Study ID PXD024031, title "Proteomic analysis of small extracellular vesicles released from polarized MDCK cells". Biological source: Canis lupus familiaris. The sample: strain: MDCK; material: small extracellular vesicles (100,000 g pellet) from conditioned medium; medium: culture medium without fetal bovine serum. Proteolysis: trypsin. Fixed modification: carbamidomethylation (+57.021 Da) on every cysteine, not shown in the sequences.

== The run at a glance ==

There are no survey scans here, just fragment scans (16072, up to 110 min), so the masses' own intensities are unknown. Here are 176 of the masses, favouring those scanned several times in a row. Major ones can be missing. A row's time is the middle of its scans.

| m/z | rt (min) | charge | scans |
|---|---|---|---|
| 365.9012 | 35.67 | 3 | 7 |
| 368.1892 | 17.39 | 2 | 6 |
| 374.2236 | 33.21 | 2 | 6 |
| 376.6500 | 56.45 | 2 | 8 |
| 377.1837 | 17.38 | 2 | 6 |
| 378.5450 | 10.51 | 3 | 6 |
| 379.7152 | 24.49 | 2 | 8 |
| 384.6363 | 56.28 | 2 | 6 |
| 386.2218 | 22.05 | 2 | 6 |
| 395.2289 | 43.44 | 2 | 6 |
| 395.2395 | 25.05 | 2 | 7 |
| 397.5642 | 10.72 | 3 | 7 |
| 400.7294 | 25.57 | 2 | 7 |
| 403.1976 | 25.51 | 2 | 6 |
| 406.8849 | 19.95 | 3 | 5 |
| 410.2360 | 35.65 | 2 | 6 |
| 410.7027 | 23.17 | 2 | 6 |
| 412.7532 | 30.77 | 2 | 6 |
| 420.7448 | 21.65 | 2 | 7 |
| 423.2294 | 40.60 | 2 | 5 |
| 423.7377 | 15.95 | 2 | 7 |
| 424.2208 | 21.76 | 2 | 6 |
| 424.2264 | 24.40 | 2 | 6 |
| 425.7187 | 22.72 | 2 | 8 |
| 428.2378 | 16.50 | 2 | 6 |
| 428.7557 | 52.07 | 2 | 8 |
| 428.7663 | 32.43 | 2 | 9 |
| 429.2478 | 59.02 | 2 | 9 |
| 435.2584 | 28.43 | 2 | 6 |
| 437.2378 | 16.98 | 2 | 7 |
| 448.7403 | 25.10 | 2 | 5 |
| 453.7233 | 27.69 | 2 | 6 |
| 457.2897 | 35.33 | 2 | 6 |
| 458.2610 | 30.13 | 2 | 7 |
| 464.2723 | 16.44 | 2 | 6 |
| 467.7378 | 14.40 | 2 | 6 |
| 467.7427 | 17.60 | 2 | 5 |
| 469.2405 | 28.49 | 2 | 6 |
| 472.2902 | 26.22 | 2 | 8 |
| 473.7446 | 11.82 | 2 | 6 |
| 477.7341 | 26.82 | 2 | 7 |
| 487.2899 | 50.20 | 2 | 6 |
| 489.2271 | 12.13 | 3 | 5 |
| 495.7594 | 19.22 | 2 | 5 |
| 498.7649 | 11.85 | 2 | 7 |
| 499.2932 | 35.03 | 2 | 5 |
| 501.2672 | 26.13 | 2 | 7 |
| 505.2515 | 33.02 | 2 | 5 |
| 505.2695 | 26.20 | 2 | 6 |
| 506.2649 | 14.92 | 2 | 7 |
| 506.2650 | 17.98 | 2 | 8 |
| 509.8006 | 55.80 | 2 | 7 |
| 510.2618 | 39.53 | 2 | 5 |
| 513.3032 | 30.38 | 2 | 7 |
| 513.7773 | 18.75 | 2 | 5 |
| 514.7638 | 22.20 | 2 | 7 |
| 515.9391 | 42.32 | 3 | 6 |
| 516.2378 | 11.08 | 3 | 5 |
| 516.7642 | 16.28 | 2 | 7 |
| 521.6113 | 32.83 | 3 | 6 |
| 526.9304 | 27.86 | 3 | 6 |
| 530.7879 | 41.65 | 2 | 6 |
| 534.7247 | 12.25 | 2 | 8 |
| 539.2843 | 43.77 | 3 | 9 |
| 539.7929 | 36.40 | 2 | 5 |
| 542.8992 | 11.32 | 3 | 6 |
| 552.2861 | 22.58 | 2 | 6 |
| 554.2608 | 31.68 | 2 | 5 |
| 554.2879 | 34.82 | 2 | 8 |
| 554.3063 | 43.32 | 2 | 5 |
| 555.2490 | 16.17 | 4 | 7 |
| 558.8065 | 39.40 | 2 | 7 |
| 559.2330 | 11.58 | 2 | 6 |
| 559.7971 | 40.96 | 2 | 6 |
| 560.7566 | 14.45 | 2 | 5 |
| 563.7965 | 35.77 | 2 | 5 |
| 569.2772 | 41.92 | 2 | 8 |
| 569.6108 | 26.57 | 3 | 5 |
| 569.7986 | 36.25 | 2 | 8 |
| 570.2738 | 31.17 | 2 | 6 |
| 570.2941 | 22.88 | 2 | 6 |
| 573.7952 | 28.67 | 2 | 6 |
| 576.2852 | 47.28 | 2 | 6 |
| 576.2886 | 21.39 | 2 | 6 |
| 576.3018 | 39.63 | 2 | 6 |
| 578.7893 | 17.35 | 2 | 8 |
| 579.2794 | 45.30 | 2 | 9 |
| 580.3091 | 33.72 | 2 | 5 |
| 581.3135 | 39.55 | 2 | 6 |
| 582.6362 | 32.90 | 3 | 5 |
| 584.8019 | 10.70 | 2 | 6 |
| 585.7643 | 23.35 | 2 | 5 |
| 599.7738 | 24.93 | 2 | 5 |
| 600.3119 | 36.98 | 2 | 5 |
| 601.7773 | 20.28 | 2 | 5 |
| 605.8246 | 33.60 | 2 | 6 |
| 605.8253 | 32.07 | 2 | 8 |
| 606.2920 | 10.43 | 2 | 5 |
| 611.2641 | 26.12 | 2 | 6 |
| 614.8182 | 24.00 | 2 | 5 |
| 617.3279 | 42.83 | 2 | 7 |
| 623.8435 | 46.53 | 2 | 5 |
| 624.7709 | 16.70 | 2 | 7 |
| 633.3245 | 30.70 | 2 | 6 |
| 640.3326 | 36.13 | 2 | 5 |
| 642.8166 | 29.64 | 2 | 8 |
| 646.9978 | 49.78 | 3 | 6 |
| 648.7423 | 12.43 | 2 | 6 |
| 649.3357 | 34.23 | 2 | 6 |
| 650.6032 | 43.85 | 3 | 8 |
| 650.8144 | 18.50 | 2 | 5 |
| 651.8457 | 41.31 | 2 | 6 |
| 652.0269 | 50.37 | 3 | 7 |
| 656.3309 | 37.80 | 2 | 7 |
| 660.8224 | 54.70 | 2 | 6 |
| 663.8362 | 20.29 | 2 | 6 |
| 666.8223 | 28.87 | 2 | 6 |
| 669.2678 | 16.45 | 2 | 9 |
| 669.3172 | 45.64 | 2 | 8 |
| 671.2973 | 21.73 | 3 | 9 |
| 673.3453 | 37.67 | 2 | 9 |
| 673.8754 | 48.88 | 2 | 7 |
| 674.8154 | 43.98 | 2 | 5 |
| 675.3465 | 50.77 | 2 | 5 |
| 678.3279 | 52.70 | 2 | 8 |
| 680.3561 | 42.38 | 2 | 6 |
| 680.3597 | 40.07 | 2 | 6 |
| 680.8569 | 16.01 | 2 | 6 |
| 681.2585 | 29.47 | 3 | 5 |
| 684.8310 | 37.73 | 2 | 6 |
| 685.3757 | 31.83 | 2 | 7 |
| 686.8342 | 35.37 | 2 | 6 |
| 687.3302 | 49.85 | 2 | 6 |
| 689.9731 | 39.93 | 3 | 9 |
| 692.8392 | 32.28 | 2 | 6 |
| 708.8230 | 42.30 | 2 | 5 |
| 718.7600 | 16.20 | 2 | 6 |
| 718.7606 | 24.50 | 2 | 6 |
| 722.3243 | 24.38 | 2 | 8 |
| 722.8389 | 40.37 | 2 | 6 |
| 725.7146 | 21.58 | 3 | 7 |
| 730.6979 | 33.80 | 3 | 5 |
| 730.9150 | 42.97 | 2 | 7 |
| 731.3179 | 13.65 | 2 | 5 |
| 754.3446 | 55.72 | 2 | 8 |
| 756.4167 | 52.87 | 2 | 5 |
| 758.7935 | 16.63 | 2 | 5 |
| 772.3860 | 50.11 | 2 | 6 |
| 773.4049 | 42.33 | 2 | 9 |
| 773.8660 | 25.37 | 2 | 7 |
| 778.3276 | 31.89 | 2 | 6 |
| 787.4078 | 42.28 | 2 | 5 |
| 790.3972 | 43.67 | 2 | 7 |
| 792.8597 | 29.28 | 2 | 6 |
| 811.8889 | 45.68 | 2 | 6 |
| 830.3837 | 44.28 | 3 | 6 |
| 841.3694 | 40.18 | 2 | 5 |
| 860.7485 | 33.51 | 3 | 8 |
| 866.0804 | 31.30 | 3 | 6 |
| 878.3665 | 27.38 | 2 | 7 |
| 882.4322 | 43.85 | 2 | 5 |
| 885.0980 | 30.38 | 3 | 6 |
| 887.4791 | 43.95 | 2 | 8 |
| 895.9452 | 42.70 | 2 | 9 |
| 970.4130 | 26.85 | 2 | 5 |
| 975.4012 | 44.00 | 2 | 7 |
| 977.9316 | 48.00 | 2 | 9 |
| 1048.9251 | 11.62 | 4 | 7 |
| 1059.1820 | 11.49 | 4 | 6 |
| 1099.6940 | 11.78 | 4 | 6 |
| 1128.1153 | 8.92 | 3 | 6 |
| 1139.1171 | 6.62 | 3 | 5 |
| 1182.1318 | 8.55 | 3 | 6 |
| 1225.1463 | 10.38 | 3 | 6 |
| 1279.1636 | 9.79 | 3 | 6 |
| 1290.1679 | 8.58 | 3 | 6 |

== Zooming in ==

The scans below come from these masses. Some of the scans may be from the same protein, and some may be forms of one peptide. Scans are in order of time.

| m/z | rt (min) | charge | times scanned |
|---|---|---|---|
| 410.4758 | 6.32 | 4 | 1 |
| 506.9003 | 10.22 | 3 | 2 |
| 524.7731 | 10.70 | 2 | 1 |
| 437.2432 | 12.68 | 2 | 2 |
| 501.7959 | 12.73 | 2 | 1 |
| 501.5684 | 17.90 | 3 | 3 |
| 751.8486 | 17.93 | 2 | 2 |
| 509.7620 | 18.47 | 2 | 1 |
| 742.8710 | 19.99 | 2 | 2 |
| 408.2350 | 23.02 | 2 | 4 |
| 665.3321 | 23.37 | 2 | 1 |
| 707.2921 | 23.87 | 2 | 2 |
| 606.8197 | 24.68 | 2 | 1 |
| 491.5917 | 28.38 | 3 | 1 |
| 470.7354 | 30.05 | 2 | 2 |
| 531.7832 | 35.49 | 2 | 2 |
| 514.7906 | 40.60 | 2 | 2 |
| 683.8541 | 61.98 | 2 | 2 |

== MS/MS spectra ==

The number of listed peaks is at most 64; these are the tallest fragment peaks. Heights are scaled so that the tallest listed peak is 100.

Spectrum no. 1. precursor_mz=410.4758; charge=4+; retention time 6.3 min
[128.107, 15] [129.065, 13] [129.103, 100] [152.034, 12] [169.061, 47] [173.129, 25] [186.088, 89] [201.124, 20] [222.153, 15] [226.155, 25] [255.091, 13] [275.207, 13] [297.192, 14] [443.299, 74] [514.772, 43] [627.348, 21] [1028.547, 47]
Fragment matches:
275.207  y2
443.299  y4
222.153  y4++
1028.547  y10
514.772  y10++
627.348  y12++
186.088  b2
129.103  y1-H2O
169.061  b2-NH3
173.129  internal VT-CO
201.124  internal VT
226.155  internal PK
297.192  internal PAK
Proposed peptide: GQVTPKPEGSSQPAKK (90%)
Protein: Nucleolar protein 1 (NOP2, A0A8I3Q5B1)

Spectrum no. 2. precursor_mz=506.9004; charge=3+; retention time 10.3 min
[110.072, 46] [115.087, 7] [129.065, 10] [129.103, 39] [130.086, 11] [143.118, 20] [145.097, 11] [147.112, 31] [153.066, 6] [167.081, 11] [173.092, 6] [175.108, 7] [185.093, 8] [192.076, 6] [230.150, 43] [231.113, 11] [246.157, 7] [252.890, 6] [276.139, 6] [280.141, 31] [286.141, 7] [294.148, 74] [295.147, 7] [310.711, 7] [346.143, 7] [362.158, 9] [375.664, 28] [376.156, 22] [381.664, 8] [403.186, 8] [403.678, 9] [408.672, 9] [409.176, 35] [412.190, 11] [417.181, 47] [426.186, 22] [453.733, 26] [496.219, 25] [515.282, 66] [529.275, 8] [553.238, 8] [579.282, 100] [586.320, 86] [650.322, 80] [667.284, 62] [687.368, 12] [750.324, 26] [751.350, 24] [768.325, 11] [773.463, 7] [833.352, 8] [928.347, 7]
Fragment matches:
147.112  y1
294.148  y2
409.176  y3
579.282  y5
650.322  y6
280.141  b3
496.219  b5
553.238  b6
667.284  b7
768.325  b8
129.103  y1-H2O
130.086  y1-NH3
230.150  y2-CH4SO
276.139  y2-H2O
515.282  y5-CH4SO
586.320  y6-CH4SO
687.368  y7-CH4SO
750.324  b8-H2O
375.664  b8-H2O++
376.156  b8-NH3++
426.186  b9-H2O++
115.087  a2
129.065  internal AG
145.097  internal TA-CO
173.092  internal TA
286.141  internal GLD
110.072  imm(H)
Proposed peptide: AAHSEGNTTAGLDM[Oxidation]K (99%)
Protein: T-complex protein 1 subunit beta (LOC100686930, A0A8C0QNN5)

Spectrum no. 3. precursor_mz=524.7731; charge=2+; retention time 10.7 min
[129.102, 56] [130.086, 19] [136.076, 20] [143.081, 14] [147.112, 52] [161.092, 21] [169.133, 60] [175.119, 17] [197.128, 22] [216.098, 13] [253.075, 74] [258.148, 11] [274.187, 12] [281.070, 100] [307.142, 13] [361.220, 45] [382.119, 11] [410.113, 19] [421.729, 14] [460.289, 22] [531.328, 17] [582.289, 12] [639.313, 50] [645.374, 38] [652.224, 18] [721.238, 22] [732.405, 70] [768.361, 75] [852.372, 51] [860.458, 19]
Fragment matches:
175.119  y1
274.187  y2
361.220  y3
460.289  y4
531.328  y5
645.374  y6
732.405  y7
860.458  y8
421.729  y8-H2O++
161.092  a2
Proposed peptide: TSQSNAVSVR (99%)
Protein: Treacle ribosome biogenesis factor 1 (TCOF1, A0A8C0M5L2)

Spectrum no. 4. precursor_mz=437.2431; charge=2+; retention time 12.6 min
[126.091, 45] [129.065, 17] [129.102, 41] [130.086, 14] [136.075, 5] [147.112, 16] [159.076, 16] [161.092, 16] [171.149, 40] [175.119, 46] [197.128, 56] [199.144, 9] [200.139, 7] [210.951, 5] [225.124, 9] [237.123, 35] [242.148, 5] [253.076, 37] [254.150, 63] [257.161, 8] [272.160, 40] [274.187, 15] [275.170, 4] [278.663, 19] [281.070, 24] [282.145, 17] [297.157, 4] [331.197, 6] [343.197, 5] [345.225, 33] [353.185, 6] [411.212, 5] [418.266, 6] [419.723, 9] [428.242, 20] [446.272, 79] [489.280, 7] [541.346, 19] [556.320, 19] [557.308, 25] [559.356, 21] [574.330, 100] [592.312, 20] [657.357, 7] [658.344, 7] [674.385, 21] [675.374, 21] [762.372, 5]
Fragment matches: no assignments
Proposed peptide: no peptide assigned

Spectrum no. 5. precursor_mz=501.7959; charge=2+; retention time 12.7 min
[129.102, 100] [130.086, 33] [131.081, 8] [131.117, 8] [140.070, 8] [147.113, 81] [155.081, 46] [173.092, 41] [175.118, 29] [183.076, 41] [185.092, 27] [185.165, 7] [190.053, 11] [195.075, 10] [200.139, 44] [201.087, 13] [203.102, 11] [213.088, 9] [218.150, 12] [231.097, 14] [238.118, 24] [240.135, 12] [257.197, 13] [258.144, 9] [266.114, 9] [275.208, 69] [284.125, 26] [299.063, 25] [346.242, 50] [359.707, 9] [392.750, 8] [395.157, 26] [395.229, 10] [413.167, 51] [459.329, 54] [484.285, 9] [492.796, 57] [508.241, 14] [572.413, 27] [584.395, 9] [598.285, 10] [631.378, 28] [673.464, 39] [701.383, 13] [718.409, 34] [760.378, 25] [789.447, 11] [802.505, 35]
Fragment matches:
147.113  y1
275.208  y2
346.242  y3
459.329  y4
572.413  y5
673.464  y6
802.505  y7
201.087  b2
129.102  y1-H2O
130.086  y1-NH3
257.197  y2-H2O
392.750  y7-H2O++
183.076  b2-H2O
413.167  b4-H2O
173.092  a2
200.139  internal AK
203.102  internal ET-CO
213.088  internal ET-H2O
231.097  internal ET
Proposed peptide: EAETLIAKK (99%)
Protein: T-complex protein 1 subunit beta (LOC100686930, A0A8C0QNN5)

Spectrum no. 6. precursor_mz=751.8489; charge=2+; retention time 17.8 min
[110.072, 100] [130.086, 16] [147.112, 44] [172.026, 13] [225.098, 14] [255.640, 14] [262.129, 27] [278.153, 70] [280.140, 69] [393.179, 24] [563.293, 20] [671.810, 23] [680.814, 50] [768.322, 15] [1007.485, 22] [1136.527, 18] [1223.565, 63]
Compared with scan 2, this peptide measures about 16.00 Da lighter. Shared peaks include scan 2's b3, b8 and y1. Moved by the same mass: that scan's y2 to 278.153, y3 to 393.179, y5 to 563.293.
Fragment matches:
147.112  y1
278.153  y2
393.179  y3
563.293  y5
1007.485  y10
1136.527  y11
1223.565  y12
680.814  y13++
280.140  b3
768.322  b8
130.086  y1-NH3
671.810  y13-H2O++
262.129  b3-H2O
225.098  internal HS
110.072  imm(H)
Proposed peptide: AAHSEGNTTAGLDMK (99%)
Protein: T-complex protein 1 subunit beta (LOC100686930, A0A8C0QNN5)

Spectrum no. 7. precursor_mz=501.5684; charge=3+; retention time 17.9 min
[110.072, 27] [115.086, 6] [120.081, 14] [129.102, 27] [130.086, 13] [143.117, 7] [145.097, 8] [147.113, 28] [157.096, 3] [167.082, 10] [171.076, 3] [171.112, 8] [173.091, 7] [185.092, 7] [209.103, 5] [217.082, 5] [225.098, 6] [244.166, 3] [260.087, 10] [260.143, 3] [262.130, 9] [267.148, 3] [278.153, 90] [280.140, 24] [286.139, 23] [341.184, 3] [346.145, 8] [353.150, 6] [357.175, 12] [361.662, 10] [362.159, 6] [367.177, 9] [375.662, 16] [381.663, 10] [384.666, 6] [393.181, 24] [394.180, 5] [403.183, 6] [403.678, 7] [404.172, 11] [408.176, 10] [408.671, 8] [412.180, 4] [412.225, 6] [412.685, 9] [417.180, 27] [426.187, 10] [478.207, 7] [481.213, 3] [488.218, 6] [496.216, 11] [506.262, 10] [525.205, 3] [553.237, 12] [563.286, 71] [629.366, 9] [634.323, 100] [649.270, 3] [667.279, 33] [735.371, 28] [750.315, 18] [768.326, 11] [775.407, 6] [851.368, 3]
The same neutral mass as scan 6, in a different charge state and at about the same time. Shared peaks include that scan's b3, b8, y1, y2, y3 and y5.
Fragment matches:
147.113  y1
278.153  y2
393.181  y3
506.262  y4
563.286  y5
634.323  y6
735.371  y7
280.140  b3
496.216  b5
553.237  b6
667.279  b7
768.326  b8
384.666  b8++
129.102  y1-H2O
130.086  y1-NH3
260.143  y2-H2O
262.130  b3-H2O
478.207  b5-H2O
649.270  b7-H2O
750.315  b8-H2O
375.662  b8-H2O++
851.368  b9-H2O
426.187  b9-H2O++
115.086  a2
143.117  internal GL-CO
145.097  internal TA-CO
171.112  internal GL
173.091  internal TA
209.103  internal AH
217.082  internal SE
225.098  internal HS
286.139  internal GLD
357.175  internal AGLD
417.180  internal GLDM
110.072  imm(H)
Proposed peptide: AAHSEGNTTAGLDMK (99%)
Protein: T-complex protein 1 subunit beta (LOC100686930, A0A8C0QNN5)

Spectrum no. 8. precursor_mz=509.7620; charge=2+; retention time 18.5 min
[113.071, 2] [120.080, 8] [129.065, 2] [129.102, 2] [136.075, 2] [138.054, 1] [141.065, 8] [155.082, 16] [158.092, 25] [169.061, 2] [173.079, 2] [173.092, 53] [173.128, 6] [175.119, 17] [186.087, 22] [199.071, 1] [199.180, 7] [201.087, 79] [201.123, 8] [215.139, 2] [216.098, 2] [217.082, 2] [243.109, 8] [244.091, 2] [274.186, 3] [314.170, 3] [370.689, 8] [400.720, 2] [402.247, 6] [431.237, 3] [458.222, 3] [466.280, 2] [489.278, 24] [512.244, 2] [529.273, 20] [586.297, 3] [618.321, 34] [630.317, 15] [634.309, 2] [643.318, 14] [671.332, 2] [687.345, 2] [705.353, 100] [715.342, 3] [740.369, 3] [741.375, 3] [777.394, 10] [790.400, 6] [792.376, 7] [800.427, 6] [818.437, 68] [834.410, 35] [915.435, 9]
Fragment matches:
175.119  y1
274.186  y2
402.247  y3
489.278  y4
618.321  y5
705.353  y6
818.437  y7
201.087  b2
314.170  b3
158.092  y1-NH3
687.345  y6-H2O
800.427  y7-H2O
400.720  y7-H2O++
173.092  a2
173.128  internal LS-CO
199.071  internal SE-H2O
201.123  internal LS
216.098  internal SQ
217.082  internal SE
Proposed peptide: AELSESQVR (99%)
Protein: Tropomyosin alpha-4 chain (A0A8C0TM29)
Looks chimeric with: NAGFTPQER [z=2] - b2 186.087, b3 243.109, y4 529.273, y5 630.317, y6 777.394, y7 834.410

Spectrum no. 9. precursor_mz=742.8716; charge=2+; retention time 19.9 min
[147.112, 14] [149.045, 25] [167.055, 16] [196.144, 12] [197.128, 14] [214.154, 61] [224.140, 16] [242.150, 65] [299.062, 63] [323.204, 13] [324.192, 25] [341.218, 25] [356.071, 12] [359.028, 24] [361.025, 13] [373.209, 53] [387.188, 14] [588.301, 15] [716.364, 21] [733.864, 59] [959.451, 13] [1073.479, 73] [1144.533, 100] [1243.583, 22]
Fragment matches:
147.112  y1
373.209  y3
588.301  y6
716.364  y8
959.451  y11
1073.479  y13
1144.533  y14
1243.583  y15
242.150  b2
341.218  b3
224.140  b2-H2O
323.204  b3-H2O
324.192  b3-NH3
214.154  a2
733.864  precursor-H2O++
Proposed peptide: QLVAGGGGEGAAGSPEK (99%)
Protein: Treacle ribosome biogenesis factor 1 (TCOF1, A0A8C0M5L2)

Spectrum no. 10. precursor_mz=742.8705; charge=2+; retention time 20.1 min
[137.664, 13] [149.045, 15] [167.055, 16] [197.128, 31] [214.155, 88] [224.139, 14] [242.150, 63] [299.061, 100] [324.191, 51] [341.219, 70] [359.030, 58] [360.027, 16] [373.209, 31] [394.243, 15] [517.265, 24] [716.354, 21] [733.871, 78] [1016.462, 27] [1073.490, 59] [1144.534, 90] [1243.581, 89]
Same precursor as scan 9 and at about the same time. The peaks in common include scan 9's b2, b3, y3, y8, y13, y14 and y15.
Fragment matches:
373.209  y3
517.265  y5
716.354  y8
1016.462  y12
1073.490  y13
1144.534  y14
1243.581  y15
242.150  b2
341.219  b3
224.139  b2-H2O
324.191  b3-NH3
394.243  b4-H2O
214.155  a2
733.871  precursor-H2O++
Proposed peptide: QLVAGGGGEGAAGSPEK (90%)
Protein: Treacle ribosome biogenesis factor 1 (TCOF1, A0A8C0M5L2)

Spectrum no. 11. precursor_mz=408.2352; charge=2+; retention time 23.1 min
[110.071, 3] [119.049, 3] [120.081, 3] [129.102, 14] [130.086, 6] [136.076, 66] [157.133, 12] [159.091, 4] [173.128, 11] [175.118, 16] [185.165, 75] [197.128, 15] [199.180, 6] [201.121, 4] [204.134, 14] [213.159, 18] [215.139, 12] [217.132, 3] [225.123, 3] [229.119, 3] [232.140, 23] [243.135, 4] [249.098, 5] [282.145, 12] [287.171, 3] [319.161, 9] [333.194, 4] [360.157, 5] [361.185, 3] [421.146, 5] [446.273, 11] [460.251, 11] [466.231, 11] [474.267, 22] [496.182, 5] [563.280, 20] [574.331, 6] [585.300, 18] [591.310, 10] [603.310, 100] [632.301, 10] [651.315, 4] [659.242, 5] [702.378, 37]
Fragment matches:
175.118  y1
232.140  y2
361.185  y3
474.267  y4
603.310  y5
702.378  y6
213.159  b2
585.300  y5-H2O
185.165  a2
201.121  internal VE-CO
215.139  internal EL-CO
225.123  internal EL-H2O
229.119  internal VE
243.135  internal EL
Proposed peptide: IVELEGR (99%)
Protein: Golgi membrane protein 1 (GOLM1, A0A8P0TF74)
Looks chimeric with: EHGDGYPFDGK [z=3] - y2 204.134, y3 319.161, y4 466.231, b5 496.182, y5 563.280, b6 659.242

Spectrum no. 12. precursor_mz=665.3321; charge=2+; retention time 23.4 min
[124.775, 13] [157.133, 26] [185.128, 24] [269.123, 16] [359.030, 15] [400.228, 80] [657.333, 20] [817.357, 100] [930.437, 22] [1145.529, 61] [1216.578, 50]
Fragment matches:
400.228  y3
657.333  y5
817.357  y6
1145.529  y10
1216.578  y11
185.128  b2
930.437  b9
157.133  a2
Proposed peptide: IAGGTLCQEPQR (90%)
Protein: Uncharacterized protein (A0A8C0P612)

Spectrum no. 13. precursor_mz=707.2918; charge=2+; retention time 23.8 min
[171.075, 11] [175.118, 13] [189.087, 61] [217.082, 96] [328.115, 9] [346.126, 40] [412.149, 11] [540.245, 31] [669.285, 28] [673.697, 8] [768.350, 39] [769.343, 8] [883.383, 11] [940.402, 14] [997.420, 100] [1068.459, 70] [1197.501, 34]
Fragment matches:
175.118  y1
540.245  y4
669.285  y5
768.350  y6
883.383  y7
940.402  y8
997.420  y9
1068.459  y10
1197.501  y11
217.082  b2
346.126  b3
328.115  b3-H2O
189.087  a2
Proposed peptide: SEEAGGDVESYDR (99%)
Protein: Uncharacterized protein (A0A8C0P612)

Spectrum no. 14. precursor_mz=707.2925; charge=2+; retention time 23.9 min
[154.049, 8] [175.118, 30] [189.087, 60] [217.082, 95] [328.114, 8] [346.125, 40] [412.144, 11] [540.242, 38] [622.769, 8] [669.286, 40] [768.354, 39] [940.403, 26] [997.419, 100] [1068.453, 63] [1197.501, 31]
The same precursor as scan 13 and at about the same time. Shared peaks include scan 13's y1, y4, y5, y6, y8, y9, y10 and y11.
Fragment matches:
175.118  y1
540.242  y4
669.286  y5
768.354  y6
940.403  y8
997.419  y9
1068.453  y10
1197.501  y11
217.082  b2
346.125  b3
328.114  b3-H2O
189.087  a2
Proposed peptide: SEEAGGDVESYDR (99%)
Protein: Uncharacterized protein (A0A8C0P612)

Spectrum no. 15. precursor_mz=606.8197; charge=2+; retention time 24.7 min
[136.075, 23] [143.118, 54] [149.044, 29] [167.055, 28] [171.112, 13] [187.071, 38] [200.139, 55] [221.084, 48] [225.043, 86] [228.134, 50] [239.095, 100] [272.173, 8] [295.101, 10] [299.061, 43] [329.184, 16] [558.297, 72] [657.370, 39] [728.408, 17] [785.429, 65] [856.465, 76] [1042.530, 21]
Fragment matches:
272.173  y2
558.297  y5
657.370  y6
329.184  y6++
728.408  y7
785.429  y8
856.465  y9
1042.530  y11
171.112  b2
228.134  b3
143.118  a2
200.139  a3
187.071  internal GE
Proposed peptide: GIGEAGAVGQTPR (99%)
Protein: Golgi membrane protein 1 (GOLM1, A0A8P0TF74)

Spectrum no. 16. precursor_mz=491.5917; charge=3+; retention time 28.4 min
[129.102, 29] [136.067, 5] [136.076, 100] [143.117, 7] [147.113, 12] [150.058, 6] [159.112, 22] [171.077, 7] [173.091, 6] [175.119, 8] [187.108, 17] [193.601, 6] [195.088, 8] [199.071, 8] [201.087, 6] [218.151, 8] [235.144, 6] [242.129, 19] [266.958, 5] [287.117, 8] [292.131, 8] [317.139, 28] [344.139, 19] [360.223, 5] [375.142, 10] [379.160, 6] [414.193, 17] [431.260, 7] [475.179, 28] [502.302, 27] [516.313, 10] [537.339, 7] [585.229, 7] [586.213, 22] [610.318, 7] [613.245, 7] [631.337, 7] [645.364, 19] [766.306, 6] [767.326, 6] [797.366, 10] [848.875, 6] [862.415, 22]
Fragment matches:
147.113  y1
218.151  y2
360.223  y4
431.260  y5
502.302  y6
631.337  y7
129.102  y1-H2O
Proposed peptide: IKVADDEAEAAAAAK (90%)
Protein: Solute carrier family 3 member 2 (SLC3A2, A0A8C0MLF6)

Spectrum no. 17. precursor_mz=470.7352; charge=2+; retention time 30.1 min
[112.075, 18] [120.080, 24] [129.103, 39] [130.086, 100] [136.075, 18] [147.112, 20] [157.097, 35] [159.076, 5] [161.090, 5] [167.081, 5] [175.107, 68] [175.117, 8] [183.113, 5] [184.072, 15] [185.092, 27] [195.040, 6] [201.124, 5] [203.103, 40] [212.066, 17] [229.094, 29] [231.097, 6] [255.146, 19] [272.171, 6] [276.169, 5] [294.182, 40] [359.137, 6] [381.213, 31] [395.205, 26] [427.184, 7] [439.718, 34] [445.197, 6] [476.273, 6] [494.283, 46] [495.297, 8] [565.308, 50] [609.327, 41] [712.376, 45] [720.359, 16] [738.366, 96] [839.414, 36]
Fragment matches:
147.112  y1
294.182  y2
381.213  y3
609.327  y5
738.366  y6
839.414  y7
203.103  b2
129.103  y1-H2O
130.086  y1-NH3
276.169  y2-H2O
720.359  y6-H2O
185.092  b2-H2O
175.107  a2
183.113  internal LS-H2O
201.124  internal LS
231.097  internal TE
120.080  imm(F)
Proposed peptide: TTEDLSFK (99%)
Protein: Tyrosine-protein kinase Yes (YES1, Q28923)

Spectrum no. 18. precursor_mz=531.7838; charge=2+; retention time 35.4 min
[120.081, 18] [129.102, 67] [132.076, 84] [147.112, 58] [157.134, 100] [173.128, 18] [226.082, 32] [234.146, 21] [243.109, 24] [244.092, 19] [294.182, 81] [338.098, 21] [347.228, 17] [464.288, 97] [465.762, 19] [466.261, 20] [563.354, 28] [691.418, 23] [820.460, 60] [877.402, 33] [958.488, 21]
Fragment matches:
147.112  y1
294.182  y2
464.288  y4
563.354  y5
691.418  y6
820.460  y7
243.109  b2
129.102  y1-H2O
465.762  y8-H2O++
226.082  b2-NH3
120.081  imm(F)
466.261  y8-H2O++ 13C
Proposed peptide: NQEQVGLFK (99%)
Protein: Uncharacterized protein (A0A8C0P612)

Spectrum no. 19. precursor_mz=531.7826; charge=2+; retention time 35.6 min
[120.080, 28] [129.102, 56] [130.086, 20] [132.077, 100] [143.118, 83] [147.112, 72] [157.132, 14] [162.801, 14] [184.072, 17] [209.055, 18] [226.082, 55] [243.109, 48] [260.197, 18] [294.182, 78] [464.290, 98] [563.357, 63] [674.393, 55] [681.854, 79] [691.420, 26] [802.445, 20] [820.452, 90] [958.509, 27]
Same precursor as scan 18 and at about the same time. The peaks in common include that scan's b2, y1, y2, y4, y5, y6 and y7.
Fragment matches:
147.112  y1
294.182  y2
464.290  y4
563.357  y5
691.420  y6
820.452  y7
243.109  b2
129.102  y1-H2O
130.086  y1-NH3
674.393  y6-NH3
802.445  y7-H2O
226.082  b2-NH3
120.080  imm(F)
Proposed peptide: NQEQVGLFK (99%)
Protein: Uncharacterized protein (A0A8C0P612)

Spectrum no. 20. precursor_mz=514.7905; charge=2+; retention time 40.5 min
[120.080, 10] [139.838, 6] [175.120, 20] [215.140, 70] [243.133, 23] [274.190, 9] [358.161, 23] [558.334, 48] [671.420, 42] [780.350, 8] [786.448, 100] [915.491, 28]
Fragment matches:
175.120  y1
274.190  y2
558.334  y5
671.420  y6
786.448  y7
915.491  y8
243.133  b2
358.161  b3
215.140  a2
Proposed peptide: LEDLGQVVR (99%)
Protein: Uncharacterized protein (A0A8C0P612)

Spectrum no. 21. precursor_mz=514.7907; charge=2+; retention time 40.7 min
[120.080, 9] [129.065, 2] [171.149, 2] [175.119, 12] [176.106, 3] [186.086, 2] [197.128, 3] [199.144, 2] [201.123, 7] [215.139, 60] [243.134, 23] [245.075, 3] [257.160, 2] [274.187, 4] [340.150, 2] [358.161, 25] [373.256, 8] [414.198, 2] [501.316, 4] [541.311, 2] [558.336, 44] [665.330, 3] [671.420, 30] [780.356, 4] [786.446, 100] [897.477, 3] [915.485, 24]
Same precursor as scan 20 and at about the same time. The peaks in common include that scan's b2, b3, y1, y2, y5, y6, y7 and y8.
Fragment matches:
175.119  y1
274.187  y2
373.256  y3
501.316  y4
558.336  y5
671.420  y6
786.446  y7
915.485  y8
243.134  b2
358.161  b3
257.160  y2-NH3
541.311  y5-NH3
897.477  y8-H2O
340.150  b3-H2O
215.139  a2
171.149  internal VV-CO
186.086  internal GQ
199.144  internal VV
245.075  internal ED
414.198  internal DLGQ
Proposed peptide: LEDLGQVVR (99%)
Protein: Uncharacterized protein (A0A8C0P612)

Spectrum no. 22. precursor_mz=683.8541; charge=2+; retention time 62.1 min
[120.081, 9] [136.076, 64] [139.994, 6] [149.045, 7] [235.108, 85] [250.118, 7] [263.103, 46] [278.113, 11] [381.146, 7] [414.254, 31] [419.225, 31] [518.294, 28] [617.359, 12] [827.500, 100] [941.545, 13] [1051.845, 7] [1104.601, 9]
Fragment matches:
419.225  y4
518.294  y5
617.359  y6
827.500  y8
414.254  y8++
941.545  y9
1104.601  y10
263.103  b2
235.108  a2
250.118  internal YN-CO
278.113  internal YN
120.081  imm(F)
136.076  imm(Y)
Proposed peptide: DFYNPLVVSGQK (99%)
Protein: Claudin-4 (CLDN4, A0A8C0N7E5)

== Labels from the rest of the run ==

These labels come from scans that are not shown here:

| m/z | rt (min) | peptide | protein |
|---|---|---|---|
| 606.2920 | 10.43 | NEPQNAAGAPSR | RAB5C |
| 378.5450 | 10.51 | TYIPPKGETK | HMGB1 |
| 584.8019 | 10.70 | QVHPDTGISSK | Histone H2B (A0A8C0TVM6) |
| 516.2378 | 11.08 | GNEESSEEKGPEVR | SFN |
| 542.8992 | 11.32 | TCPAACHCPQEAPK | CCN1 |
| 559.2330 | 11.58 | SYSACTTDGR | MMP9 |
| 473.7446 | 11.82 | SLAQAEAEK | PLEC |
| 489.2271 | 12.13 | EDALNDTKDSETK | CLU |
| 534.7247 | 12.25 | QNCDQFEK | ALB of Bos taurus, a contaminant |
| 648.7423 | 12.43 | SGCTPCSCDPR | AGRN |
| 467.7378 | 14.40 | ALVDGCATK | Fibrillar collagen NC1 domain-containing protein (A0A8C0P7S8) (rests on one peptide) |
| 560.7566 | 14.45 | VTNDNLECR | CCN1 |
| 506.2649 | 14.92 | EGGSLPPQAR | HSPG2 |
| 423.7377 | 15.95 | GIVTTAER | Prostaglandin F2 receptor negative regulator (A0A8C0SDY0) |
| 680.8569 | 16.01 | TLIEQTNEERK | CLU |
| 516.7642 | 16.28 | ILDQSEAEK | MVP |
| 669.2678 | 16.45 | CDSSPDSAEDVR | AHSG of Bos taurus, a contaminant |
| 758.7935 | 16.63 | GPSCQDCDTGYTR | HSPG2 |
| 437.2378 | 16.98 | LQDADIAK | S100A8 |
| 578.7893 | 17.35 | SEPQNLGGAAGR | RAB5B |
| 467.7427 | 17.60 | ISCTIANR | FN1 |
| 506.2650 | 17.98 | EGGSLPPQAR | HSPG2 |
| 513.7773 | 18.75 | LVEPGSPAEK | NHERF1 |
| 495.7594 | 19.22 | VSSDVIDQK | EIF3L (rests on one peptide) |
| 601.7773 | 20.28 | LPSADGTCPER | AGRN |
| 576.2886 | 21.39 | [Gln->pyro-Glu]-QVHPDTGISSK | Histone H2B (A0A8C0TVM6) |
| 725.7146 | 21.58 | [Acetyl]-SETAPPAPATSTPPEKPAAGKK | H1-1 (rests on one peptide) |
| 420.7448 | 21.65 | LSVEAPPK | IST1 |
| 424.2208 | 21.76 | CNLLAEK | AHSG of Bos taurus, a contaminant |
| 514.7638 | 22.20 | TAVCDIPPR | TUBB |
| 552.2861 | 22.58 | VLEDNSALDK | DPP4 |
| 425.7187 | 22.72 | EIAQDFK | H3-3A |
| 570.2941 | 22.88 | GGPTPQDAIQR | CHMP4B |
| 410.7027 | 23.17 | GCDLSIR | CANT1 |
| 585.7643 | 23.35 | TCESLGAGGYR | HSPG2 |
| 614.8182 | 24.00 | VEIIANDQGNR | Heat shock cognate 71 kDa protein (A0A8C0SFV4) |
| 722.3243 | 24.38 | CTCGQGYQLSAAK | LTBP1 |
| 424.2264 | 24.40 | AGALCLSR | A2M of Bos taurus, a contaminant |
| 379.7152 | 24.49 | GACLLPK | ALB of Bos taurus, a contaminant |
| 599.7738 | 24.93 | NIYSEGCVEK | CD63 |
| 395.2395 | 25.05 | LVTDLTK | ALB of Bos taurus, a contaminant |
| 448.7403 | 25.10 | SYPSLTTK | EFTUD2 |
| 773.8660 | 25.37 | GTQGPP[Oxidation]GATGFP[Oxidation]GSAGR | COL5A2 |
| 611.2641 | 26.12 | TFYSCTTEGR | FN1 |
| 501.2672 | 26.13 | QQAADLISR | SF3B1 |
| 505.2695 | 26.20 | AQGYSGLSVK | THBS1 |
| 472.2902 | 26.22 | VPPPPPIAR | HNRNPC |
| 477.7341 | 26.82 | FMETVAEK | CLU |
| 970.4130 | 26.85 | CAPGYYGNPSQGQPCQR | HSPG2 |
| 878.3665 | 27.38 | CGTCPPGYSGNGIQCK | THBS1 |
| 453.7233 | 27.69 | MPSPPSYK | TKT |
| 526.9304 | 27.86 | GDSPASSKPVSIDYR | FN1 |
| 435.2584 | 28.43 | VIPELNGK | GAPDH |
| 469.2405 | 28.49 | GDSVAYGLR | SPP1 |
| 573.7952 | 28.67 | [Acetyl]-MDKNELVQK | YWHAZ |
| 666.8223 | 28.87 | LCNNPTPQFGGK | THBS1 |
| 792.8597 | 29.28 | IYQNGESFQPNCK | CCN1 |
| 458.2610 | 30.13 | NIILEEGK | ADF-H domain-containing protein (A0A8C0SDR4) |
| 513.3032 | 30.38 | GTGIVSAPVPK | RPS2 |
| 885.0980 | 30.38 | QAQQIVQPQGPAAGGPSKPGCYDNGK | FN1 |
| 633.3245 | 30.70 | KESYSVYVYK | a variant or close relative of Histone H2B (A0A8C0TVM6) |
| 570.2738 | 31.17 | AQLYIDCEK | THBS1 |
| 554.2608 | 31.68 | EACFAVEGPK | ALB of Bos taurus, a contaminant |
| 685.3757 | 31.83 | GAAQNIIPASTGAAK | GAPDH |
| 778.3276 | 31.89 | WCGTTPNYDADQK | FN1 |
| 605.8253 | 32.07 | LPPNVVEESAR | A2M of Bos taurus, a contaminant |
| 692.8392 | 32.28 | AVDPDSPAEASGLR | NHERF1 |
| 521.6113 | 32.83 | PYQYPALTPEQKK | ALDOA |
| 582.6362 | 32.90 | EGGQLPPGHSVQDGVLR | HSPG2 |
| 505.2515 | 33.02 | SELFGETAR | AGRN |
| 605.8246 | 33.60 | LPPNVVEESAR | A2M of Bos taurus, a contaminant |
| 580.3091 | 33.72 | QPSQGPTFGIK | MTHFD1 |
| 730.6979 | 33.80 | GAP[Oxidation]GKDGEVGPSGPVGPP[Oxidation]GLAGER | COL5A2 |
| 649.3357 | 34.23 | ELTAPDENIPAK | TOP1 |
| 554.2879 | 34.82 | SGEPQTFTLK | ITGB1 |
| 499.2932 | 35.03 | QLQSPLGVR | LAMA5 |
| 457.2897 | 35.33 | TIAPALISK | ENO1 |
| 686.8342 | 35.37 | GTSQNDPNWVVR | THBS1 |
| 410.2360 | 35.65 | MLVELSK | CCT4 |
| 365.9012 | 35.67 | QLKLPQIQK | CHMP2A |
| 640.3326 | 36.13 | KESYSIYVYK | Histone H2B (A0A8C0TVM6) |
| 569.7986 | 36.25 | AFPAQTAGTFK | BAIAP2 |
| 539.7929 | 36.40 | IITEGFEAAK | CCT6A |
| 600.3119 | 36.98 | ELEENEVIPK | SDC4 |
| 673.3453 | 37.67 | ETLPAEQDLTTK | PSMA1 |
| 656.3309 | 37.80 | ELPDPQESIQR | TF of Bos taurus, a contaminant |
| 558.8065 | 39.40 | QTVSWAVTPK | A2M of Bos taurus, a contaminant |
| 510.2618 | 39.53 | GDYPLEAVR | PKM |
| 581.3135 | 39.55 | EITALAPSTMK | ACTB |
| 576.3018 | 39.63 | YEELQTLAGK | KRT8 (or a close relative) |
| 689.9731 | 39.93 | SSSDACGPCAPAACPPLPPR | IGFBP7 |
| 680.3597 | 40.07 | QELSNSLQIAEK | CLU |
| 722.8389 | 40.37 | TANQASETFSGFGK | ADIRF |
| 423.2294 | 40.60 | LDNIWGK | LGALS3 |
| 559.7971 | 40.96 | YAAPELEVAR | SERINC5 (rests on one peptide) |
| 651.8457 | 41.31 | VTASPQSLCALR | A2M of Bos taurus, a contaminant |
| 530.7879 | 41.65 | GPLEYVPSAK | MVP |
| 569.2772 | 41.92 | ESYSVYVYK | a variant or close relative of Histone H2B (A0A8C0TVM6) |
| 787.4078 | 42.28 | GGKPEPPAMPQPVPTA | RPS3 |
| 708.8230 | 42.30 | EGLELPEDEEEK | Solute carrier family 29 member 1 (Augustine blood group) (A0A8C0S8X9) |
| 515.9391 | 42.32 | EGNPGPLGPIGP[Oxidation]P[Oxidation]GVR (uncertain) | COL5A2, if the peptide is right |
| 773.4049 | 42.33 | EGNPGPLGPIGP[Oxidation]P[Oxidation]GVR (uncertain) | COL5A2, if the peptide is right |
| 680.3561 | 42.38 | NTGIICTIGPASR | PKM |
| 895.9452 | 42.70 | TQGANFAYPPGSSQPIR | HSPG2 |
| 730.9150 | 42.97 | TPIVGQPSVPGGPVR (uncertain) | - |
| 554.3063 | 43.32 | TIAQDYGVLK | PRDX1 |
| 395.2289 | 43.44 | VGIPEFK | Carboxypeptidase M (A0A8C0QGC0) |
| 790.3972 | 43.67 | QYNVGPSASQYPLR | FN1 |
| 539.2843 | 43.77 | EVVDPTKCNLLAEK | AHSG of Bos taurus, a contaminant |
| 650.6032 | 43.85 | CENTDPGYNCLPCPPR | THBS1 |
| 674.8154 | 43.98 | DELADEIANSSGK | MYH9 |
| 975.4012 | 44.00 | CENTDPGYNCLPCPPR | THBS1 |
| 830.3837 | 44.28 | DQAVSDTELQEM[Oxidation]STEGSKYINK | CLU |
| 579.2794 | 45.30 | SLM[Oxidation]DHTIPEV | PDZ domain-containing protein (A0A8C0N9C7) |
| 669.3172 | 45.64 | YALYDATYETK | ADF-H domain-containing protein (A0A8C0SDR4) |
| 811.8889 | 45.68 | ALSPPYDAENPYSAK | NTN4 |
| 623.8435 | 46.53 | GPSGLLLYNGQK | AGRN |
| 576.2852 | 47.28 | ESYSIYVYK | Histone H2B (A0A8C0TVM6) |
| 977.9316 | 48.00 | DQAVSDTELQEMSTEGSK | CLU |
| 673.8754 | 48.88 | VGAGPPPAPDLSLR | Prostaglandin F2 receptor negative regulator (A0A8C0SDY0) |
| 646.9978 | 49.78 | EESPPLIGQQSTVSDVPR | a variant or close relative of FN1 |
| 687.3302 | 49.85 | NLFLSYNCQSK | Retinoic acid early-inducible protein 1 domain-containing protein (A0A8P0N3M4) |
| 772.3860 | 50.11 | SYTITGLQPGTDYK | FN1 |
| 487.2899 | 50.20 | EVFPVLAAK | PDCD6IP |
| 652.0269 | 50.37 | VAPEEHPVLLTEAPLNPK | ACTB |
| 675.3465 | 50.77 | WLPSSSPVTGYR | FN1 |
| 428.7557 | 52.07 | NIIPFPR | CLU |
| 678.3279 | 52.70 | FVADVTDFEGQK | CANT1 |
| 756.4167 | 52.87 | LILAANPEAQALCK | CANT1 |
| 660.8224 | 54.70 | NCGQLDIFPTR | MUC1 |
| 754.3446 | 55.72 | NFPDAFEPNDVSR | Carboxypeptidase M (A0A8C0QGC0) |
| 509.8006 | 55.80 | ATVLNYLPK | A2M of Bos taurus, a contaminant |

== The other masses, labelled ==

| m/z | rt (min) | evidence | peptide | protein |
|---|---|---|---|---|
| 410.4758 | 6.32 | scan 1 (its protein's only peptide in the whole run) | GQVTPKPEGSSQPAKK | NOP2 (rests on one peptide) |
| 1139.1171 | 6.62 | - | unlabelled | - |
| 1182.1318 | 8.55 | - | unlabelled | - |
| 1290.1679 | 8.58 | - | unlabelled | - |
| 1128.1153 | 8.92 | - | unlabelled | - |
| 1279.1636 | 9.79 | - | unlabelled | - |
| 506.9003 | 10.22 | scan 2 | AAHSEGNTTAGLDM[Oxidation]K | T-complex protein 1 subunit beta (A0A8C0QNN5) |
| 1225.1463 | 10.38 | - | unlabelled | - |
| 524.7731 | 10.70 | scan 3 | TSQSNAVSVR | TCOF1 |
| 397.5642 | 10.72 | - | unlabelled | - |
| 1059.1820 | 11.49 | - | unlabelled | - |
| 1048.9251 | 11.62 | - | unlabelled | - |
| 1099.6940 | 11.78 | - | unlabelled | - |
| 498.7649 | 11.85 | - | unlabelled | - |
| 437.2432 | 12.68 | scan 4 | unlabelled | - |
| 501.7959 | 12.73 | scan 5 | EAETLIAKK | T-complex protein 1 subunit beta (A0A8C0QNN5) |
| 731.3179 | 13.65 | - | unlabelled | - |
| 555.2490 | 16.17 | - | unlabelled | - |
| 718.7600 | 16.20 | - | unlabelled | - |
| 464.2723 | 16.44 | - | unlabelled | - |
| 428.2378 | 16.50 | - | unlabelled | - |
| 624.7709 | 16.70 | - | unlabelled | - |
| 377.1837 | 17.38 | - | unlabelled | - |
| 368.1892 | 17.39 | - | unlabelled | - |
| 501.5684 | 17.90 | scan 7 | AAHSEGNTTAGLDMK | T-complex protein 1 subunit beta (A0A8C0QNN5) |
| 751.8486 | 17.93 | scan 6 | AAHSEGNTTAGLDMK | T-complex protein 1 subunit beta (A0A8C0QNN5) |
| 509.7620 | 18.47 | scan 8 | AELSESQVR | Tropomyosin alpha-4 chain (A0A8C0TM29) |
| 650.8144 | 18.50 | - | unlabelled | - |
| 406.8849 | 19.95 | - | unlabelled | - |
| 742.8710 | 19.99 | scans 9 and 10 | QLVAGGGGEGAAGSPEK | TCOF1 |
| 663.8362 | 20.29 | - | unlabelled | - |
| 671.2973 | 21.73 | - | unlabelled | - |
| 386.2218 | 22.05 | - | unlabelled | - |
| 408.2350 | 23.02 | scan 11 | IVELEGR | GOLM1 |
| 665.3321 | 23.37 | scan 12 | IAGGTLCQEPQR | Uncharacterized protein (A0A8C0P612) |
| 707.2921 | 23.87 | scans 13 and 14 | SEEAGGDVESYDR | Uncharacterized protein (A0A8C0P612) |
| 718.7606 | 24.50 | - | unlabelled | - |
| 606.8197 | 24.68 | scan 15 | GIGEAGAVGQTPR | GOLM1 |
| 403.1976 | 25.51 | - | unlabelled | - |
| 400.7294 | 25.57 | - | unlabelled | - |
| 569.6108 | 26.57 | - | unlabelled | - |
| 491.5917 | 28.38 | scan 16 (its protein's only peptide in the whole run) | IKVADDEAEAAAAAK | SLC3A2 (rests on one peptide) |
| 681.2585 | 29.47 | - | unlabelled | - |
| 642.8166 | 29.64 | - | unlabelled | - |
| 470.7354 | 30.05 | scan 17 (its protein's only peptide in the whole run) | TTEDLSFK | YES1 (rests on one peptide) |
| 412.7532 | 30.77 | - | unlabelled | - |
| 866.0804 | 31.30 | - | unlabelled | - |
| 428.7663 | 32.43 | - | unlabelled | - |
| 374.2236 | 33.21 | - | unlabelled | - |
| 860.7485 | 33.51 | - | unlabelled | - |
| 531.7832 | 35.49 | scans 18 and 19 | NQEQVGLFK | Uncharacterized protein (A0A8C0P612) |
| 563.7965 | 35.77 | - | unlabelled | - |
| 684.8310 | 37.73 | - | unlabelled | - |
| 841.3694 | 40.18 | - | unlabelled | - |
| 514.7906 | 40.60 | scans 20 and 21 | LEDLGQVVR | Uncharacterized protein (A0A8C0P612) |
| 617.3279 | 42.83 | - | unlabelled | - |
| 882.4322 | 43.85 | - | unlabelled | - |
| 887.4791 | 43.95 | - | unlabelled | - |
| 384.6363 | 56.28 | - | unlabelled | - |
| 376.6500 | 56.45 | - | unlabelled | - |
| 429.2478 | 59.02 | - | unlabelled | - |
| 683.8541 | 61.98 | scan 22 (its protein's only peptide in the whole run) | DFYNPLVVSGQK | CLDN4 (rests on one peptide) |

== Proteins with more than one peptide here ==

- Scans 2, 5, 6 and 7: 2 peptides of T-complex protein 1 subunit beta (LOC100686930, A0A8C0QNN5). These scans cover residues 112-120 and 467-481 of its 535 residues.
- Scans 3, 9 and 10: 2 peptides of Treacle ribosome biogenesis factor 1 (TCOF1, A0A8C0M5L2). These scans cover residues 758-767 and 1378-1394 of its 1499 residues.
- Scans 11 and 15: 2 peptides of Golgi membrane protein 1 (GOLM1, A0A8P0TF74). These scans cover residues 62-68 and 309-321 of its 422 residues.
- Scans 12, 13, 14, 18, 19, 20 and 21: 4 peptides of Uncharacterized protein (A0A8C0P612). These scans cover residues 297-309, 355-363, 494-505 and 1329-1337 of its 3995 residues.